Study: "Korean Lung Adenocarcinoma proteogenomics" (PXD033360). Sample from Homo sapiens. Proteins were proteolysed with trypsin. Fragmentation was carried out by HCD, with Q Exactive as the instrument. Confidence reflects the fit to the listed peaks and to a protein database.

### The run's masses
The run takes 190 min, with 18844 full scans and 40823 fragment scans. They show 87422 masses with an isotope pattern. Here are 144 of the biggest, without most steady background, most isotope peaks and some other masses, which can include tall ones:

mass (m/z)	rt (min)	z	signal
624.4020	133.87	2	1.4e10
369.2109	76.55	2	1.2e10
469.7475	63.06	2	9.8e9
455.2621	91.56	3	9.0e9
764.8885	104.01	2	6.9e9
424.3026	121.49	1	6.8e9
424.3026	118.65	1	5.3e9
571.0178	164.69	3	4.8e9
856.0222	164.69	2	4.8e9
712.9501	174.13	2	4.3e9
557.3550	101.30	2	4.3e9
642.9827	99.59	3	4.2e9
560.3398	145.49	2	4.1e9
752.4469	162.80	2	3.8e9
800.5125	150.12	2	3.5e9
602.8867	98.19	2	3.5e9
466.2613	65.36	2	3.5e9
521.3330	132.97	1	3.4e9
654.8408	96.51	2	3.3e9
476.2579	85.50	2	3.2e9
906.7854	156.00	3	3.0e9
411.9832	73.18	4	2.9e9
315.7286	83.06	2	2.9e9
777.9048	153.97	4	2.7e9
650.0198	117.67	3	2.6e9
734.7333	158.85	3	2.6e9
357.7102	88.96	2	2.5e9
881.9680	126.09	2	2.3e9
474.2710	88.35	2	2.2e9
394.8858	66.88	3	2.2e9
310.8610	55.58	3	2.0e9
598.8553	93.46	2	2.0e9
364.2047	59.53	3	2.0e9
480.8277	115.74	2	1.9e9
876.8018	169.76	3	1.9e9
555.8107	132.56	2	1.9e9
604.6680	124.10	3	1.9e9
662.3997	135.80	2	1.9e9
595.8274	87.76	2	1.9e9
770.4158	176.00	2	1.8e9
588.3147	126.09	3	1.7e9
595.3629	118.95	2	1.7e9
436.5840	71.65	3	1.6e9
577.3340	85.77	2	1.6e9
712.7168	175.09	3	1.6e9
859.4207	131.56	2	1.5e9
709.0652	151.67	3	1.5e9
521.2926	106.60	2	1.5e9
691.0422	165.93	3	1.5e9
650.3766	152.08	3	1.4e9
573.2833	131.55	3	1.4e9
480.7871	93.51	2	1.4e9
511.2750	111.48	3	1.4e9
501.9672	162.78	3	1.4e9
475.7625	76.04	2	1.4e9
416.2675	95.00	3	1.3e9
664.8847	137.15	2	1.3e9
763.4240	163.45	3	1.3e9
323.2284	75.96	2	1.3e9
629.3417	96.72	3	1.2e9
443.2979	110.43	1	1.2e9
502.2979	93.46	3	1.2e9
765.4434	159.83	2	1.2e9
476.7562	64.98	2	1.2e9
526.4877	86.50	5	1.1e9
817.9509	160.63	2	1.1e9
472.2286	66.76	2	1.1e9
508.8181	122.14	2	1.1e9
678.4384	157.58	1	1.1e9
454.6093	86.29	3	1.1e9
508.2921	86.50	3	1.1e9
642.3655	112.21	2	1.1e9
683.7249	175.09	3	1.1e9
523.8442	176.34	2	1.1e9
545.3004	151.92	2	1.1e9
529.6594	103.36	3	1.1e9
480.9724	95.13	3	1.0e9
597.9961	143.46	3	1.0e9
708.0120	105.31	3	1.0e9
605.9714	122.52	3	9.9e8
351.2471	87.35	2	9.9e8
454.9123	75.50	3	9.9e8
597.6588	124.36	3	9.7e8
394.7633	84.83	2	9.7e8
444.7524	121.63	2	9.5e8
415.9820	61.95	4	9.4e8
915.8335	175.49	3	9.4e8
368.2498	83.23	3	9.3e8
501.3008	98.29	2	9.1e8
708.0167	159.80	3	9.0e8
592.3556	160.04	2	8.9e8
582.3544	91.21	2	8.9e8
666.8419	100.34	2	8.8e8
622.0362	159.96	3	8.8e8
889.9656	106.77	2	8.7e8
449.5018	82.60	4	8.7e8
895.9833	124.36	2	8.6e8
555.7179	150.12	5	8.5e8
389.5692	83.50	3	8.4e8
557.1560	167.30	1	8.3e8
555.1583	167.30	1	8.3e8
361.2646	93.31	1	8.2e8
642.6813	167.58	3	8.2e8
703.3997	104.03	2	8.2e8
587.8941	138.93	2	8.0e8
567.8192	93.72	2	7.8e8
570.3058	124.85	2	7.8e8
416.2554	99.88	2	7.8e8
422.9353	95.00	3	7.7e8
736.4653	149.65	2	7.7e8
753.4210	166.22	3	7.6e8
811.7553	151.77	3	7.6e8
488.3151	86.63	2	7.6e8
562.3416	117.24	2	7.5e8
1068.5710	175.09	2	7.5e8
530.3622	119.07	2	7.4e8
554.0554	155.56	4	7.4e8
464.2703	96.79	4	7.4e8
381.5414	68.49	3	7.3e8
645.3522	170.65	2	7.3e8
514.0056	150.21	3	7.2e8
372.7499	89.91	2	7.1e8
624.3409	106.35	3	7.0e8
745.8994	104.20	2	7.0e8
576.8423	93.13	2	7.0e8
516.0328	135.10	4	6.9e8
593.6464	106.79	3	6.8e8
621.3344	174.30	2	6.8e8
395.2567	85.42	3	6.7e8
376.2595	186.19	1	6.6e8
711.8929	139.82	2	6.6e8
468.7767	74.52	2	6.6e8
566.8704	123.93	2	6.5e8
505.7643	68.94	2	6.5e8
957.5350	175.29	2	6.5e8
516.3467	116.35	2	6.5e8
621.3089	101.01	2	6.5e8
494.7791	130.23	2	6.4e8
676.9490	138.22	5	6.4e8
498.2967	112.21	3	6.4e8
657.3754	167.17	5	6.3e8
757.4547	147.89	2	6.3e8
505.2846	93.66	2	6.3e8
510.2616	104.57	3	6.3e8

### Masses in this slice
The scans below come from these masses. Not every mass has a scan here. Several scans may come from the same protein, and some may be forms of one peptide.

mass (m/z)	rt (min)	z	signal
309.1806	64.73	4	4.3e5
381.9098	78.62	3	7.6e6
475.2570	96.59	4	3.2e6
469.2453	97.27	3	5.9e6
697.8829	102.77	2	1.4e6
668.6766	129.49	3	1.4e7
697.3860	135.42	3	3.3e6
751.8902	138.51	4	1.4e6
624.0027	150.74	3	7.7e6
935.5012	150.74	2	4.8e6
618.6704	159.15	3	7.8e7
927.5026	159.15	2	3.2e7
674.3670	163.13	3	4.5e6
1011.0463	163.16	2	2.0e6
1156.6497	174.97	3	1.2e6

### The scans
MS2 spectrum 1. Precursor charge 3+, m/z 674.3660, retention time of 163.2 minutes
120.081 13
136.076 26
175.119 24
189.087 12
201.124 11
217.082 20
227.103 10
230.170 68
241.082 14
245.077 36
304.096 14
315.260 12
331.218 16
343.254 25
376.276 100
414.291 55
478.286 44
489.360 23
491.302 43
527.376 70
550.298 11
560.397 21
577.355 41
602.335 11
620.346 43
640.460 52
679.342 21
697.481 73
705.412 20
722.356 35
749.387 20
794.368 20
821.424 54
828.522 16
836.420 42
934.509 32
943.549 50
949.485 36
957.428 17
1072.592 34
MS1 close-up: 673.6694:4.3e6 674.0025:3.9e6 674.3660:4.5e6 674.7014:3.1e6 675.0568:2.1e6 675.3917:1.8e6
Identified fragments: internal SE-CO (189.09), internal LS (201.12), internal SE (217.08), cleaved tag (230.17), internal DE (245.08), internal GMD (304.10), a1 (315.26), b1 (343.25), y1 (376.28), b2 (414.29), y2 (491.30), b3 (527.38), y3-H2O (602.34), y3 (620.35), b4 (640.46), b5 (697.48), y4 (749.39), b6 (828.52), y5 (836.42), b7 (943.55), b8 (1072.59)
Likeliest peptide: [TMT6plex]-IAILGMDELSEEDK[TMT6plex]
Confidence in the match: very strong, 99%
Lower-ranked matches: none

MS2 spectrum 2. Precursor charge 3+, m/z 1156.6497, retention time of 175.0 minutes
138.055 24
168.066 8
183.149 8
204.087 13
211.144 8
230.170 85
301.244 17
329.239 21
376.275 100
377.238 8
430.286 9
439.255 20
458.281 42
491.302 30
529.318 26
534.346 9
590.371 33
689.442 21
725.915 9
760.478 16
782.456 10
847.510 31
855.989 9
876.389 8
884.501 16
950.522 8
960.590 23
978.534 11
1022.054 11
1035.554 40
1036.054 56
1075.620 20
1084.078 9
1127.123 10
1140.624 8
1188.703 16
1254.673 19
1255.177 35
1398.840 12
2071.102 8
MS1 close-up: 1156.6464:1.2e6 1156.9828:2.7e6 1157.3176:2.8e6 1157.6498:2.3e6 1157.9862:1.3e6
Identified fragments: internal PL-CO (183.15), internal PL (211.14), cleaved tag (230.17), a1 (301.24), b1 (329.24), y1 (376.28), a2 (430.29), internal PLLD (439.26), b2 (458.28), y2 (491.30), b3 (529.32), y3 (590.37), y4 (689.44), b11++ (725.92), y5 (760.48), b12++ (782.46), y6 (847.51), b13++ (855.99), b14++ (884.50), y7 (960.59), b16++ (978.53), b17++ (1035.55), b17++ isotope (1036.05), y8 (1075.62), b18++ (1084.08), b19++ (1140.62), y9 (1188.70), b21++ (1254.67), b21++ isotope (1255.18), y11 (1398.84)
Likeliest peptide: [TMT6plex]-VEAPQALRENILFGMGNPLLDISAVVDK[TMT6plex]
Confidence in the match: very strong, 99%
Lower-ranked matches: none

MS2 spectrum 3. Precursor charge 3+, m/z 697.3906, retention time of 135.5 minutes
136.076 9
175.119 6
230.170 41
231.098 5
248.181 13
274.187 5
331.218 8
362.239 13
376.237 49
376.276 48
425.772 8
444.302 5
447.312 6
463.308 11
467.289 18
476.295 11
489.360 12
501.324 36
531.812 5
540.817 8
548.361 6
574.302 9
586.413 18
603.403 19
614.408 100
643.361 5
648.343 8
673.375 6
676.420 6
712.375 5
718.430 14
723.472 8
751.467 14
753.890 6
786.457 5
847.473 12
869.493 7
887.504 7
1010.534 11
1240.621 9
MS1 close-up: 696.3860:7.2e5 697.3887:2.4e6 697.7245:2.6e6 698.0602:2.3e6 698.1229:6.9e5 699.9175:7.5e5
Identified fragments: imm. Y (136.08), cleaved tag (230.17), internal TE (231.10), b1 (331.22), b5++ (376.24), y1 (376.28), b6++ (425.77), b2 (444.30), b7-H2O++ (467.29), b7++ (476.30), y2 (489.36), b3 (501.32), b8-H2O++ (531.81), b8++ (540.82), a4 (586.41), y3 (603.40), b4 (614.41), y4 (718.43), a5 (723.47), b5 (751.47), y5 (847.47), y6 (1010.53), y8 (1240.62)
Likeliest peptide: [TMT6plex]-TIGLHVTEYEDNLK[TMT6plex]
Confidence in the match: very strong, 99%
Lower-ranked matches: none

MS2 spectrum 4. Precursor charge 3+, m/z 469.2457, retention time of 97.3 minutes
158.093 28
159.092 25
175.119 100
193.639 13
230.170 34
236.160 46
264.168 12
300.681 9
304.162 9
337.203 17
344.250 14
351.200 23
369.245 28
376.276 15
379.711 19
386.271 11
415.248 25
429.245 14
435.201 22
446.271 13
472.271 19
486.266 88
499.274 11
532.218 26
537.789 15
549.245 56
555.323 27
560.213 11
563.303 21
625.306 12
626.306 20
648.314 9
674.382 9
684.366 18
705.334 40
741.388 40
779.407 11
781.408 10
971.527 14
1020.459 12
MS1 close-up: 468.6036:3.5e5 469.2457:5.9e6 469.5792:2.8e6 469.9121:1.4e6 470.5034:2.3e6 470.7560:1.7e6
Identified fragments: y1-NH3 (158.09), imm. W (159.09), y1 (175.12), b1++ (193.64), cleaved tag (230.17), y2 (304.16), b3++ (351.20), b4++ (379.71), b1 (386.27), b5++ (429.25), y3 (435.20), b6++ (486.27), y4-NH3 (532.22), y4 (549.25), b2-NH3 (555.32), y5 (648.31), b3-NH3 (684.37), y6 (705.33), b4-NH3 (741.39), b6 (971.53), y8 (1020.46)
Likeliest peptide: [TMT6plex]-RWEGVNMER
Confidence in the match: very strong, 99%
Lower-ranked matches: none

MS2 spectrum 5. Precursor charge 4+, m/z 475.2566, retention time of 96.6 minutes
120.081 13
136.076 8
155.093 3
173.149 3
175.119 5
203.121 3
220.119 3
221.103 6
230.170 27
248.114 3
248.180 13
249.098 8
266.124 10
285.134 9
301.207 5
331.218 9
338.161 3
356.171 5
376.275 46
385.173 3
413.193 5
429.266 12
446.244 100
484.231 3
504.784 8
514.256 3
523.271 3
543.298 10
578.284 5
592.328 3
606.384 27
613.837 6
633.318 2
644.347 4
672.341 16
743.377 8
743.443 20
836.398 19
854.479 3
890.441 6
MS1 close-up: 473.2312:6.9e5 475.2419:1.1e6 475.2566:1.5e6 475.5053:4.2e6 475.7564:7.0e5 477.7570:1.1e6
Identified fragments: imm. F (120.08), cleaved tag (230.17), internal HQ (266.12), internal FH (285.13), b1 (331.22), internal AFH (356.17), y1 (376.28), internal FHQ (413.19), b2 (446.24), internal AFHQ (484.23), y6++ (504.78), b7++ (514.26), y11+++ (523.27), b3 (543.30), b8++ (578.28), y3 (606.38), y8++ (613.84), a4 (644.35), b4 (672.34), b5 (743.38), y4 (743.44), y5-NH3 (854.48), b6 (890.44)
Likeliest peptide: [TMT6plex]-TDPEAFHQHMVK[TMT6plex]
Confidence in the match: very strong, 99%
Lower-ranked matches: none

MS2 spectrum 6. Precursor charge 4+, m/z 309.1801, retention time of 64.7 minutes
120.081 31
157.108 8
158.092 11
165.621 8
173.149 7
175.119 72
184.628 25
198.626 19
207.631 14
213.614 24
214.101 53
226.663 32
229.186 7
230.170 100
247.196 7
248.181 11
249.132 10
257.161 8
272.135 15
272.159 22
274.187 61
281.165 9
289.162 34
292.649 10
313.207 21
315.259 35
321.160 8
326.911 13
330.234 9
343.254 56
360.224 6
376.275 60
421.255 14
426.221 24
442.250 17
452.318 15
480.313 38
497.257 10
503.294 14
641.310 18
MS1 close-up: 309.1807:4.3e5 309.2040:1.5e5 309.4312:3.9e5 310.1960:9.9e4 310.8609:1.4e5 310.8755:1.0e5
Identified fragments: y1-H2O (157.11), y1-NH3 (158.09), y1 (175.12), y3++ (213.61), cleaved tag (230.17), y4++ (249.13), y2-NH3 (272.14), y2 (289.16), y5++ (292.65), a1 (315.26), y6++ (321.16), b1 (343.25), b5-H2O++ (360.22), y3 (426.22), a2 (452.32), b2 (480.31), y4 (497.26), y6 (641.31)
Likeliest peptide: [TMT6plex]-LHIGSAHNR
Confidence in the match: very strong, 99%
Lower-ranked matches: none

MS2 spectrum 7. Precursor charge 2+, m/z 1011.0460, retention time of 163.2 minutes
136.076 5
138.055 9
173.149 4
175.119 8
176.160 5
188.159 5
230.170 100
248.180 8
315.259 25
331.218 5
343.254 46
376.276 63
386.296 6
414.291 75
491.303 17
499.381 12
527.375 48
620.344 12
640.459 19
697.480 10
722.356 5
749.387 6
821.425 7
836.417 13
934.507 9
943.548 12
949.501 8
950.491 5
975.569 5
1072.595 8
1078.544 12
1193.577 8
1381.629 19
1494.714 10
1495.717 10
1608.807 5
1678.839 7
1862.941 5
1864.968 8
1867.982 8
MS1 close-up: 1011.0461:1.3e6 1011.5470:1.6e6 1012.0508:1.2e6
The same neutral mass as scan 1, in a different charge state and at about the same time. Shared peaks include that scan's b5, b7, b8, y1, y2, y3, y4 and y5.
Identified fragments: cleaved tag (230.17), a1 (315.26), b1 (343.25), y1 (376.28), a2 (386.30), b2 (414.29), y2 (491.30), a3 (499.38), b3 (527.38), y3 (620.34), b4 (640.46), b5 (697.48), y4 (749.39), y5 (836.42), b7 (943.55), y6 (949.50), b8 (1072.60), y7 (1078.54), y8 (1193.58), y10 (1381.63), y11 (1494.71), y11 isotope (1495.72), y13 (1678.84)
Likeliest peptide: [TMT6plex]-IAILGMDELSEEDK[TMT6plex]
Confidence in the match: very strong, 99%
Lower-ranked matches: none

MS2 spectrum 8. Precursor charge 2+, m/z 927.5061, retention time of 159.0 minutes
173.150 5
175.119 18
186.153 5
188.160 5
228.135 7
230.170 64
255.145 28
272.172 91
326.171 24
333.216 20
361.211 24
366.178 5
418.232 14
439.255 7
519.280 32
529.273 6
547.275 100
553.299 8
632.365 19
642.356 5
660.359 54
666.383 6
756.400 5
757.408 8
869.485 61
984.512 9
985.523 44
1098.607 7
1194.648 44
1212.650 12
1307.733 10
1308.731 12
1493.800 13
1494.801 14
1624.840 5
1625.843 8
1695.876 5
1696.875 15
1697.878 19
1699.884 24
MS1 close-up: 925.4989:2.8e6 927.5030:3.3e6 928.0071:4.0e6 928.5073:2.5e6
Identified fragments: y1 (175.12), internal IN (228.14), cleaved tag (230.17), y2-NH3 (255.15), y2 (272.17), internal PLD (326.17), a1 (333.22), b1 (361.21), b2 (418.23), internal LPLD (439.26), a3 (519.28), y4 (529.27), b3 (547.28), internal PLDIN (553.30), a4 (632.37), y5 (642.36), b4 (660.36), internal PLDINI (666.38), y6 (756.40), b5 (757.41), y7 (869.49), y8 (984.51), b7 (985.52), b8 (1098.61), y10 (1194.65), b9 (1212.65), y11 (1307.73), y11 isotope (1308.73), y13 (1493.80), y13 isotope (1494.80)
Likeliest peptide: [TMT6plex]-MGELPLDINIQEPR
Confidence in the match: very strong, 99%
Lower-ranked matches: none

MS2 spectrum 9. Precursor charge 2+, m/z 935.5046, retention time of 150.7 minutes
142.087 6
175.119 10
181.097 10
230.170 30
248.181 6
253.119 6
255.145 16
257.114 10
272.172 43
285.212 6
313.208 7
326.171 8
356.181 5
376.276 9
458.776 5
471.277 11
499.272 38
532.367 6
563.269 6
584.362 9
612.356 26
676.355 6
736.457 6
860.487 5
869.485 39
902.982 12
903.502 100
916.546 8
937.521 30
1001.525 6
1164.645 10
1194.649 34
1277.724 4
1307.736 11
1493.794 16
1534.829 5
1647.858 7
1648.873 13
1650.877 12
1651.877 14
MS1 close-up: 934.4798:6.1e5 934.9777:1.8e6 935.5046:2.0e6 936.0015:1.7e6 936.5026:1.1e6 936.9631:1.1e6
Relative to scan 8, this peptide measures about 16.00 Da heavier. Shared peaks include scan 8's y1, y2, y7, y10, y11 and y13. Moved by the same mass: that scan's b3 to 563.27, b4 to 676.36, b7 to 1001.53.
Identified fragments: y1 (175.12), cleaved tag (230.17), y2-NH3 (255.15), y2 (272.17), internal PLD (326.17), b3-CH4SO (499.27), b3 (563.27), b4-CH4SO (612.36), b4 (676.36), y7 (869.49), p-CH4SO++ (903.50), b7-CH4SO (937.52), b7 (1001.53), b9-CH4SO (1164.65), y10 (1194.65), b10-CH4SO (1277.72), y11 (1307.74), y13 (1493.79), b12-CH4SO (1534.83)
Likeliest peptide: [TMT6plex]-M[Oxidation]GELPLDINIQEPR
Confidence in the match: strong, 90%
Lower-ranked matches: none

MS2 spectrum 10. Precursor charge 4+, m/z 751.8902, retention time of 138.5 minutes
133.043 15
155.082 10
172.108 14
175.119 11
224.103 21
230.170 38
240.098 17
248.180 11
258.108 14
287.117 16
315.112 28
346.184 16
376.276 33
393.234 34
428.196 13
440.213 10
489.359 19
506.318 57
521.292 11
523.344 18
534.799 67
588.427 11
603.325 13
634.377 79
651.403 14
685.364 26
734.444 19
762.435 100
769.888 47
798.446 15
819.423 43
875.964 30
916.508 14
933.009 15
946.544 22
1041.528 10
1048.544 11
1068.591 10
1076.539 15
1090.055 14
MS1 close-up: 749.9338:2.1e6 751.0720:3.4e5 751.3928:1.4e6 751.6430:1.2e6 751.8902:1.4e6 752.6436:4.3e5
Identified fragments: imm. C(cam) (133.04), internal PG (155.08), y1 (175.12), cleaved tag (230.17), internal PGC[Carbamidomethyl] (315.11), y3 (346.18), b1 (393.23), internal PGC[Carbamidomethyl]L (428.20), b2 (506.32), y9++ (534.80), b3 (634.38), y6 (685.36), a4 (734.44), b4 (762.44), y7 (798.45), b6 (916.51), a7 (1048.54), y9 (1068.59), b7 (1076.54)
Likeliest peptide: [TMT6plex]-YLQQPGC[Carbamidomethyl]LLVGTNM[Oxidation]DNRLPLENGR picked at isotope +1
Confidence in the match: strong, 90%
Lower-ranked matches: none

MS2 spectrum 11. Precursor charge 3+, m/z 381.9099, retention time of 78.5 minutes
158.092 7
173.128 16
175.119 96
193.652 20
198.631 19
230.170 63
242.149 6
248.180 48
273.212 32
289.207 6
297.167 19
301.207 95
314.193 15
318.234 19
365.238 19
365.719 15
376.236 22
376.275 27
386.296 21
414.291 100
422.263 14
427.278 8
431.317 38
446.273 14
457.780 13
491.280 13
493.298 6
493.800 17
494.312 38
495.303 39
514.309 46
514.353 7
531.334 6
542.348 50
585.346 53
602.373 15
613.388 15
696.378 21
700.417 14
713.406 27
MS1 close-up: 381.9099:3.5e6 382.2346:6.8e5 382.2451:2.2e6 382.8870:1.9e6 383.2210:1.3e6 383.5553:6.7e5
Identified fragments: y1-NH3 (158.09), y1 (175.12), cleaved tag (230.17), internal IQ (242.15), a1 (273.21), b1 (301.21), y2-NH3 (314.19), y6++ (365.72), p-NH3+++ (376.24), a2 (386.30), b2 (414.29), y7++ (422.26), y3-NH3 (427.28), y4-NH3 (514.31), a3 (514.35), y4 (531.33), b3 (542.35), y5-NH3 (585.35), y5 (602.37), b4 (613.39), b5 (700.42), y6-NH3 (713.41)
Likeliest peptide: [TMT6plex]-AIQASIRR
Confidence in the match: very strong, 99%
Lower-ranked matches: none

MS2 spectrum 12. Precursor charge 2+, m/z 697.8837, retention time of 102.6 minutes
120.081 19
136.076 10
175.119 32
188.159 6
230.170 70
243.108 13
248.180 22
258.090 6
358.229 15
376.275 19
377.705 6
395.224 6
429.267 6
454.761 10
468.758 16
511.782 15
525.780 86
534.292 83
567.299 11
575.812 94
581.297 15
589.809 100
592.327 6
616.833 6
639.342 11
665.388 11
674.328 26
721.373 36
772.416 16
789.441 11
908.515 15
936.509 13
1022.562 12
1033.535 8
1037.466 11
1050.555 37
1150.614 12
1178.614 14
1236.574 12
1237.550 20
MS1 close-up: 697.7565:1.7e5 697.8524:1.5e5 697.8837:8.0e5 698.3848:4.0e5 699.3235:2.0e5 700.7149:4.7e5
Identified fragments: none
Likeliest peptide: no confident match

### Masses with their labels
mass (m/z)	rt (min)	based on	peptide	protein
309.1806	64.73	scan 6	[TMT6plex]-LHIGSAHNR	PDLIM1
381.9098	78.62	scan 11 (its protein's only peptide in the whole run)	[TMT6plex]-AIQASIRR	REPS1 (rests on one peptide)
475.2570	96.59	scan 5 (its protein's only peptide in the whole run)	[TMT6plex]-TDPEAFHQHMVK[TMT6plex]	NBAS (rests on one peptide)
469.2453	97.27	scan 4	[TMT6plex]-RWEGVNMER	ETFDH
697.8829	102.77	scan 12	unlabelled	-
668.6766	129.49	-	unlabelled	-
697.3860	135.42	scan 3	[TMT6plex]-TIGLHVTEYEDNLK[TMT6plex]	ETFDH
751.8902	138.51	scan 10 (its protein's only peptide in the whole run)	[TMT6plex]-YLQQPGC[Carbamidomethyl]LLVGTNM[Oxidation]DNRLPLENGR picked at isotope +1	PGP (rests on one peptide)
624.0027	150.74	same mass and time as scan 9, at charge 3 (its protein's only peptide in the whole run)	[TMT6plex]-M[Oxidation]GELPLDINIQEPR	SFXN3 (rests on one peptide)
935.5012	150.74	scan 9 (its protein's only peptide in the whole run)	[TMT6plex]-M[Oxidation]GELPLDINIQEPR	SFXN3 (rests on one peptide)
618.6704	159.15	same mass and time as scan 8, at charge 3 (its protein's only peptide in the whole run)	[TMT6plex]-MGELPLDINIQEPR	SFXN3 (rests on one peptide)
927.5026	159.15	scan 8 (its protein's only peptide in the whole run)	[TMT6plex]-MGELPLDINIQEPR	SFXN3 (rests on one peptide)
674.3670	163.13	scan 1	[TMT6plex]-IAILGMDELSEEDK[TMT6plex]	ATP5F1B
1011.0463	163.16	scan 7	[TMT6plex]-IAILGMDELSEEDK[TMT6plex]	ATP5F1B
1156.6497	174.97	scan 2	[TMT6plex]-VEAPQALRENILFGMGNPLLDISAVVDK[TMT6plex]	ADK

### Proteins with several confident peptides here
- Scans 3 and 4: 2 peptides of Electron transfer flavoprotein-ubiquinone oxidoreductase, mitochondrial (ETFDH, Q16134). These scans cover residues 56-64 and 427-440 of its 617 residues.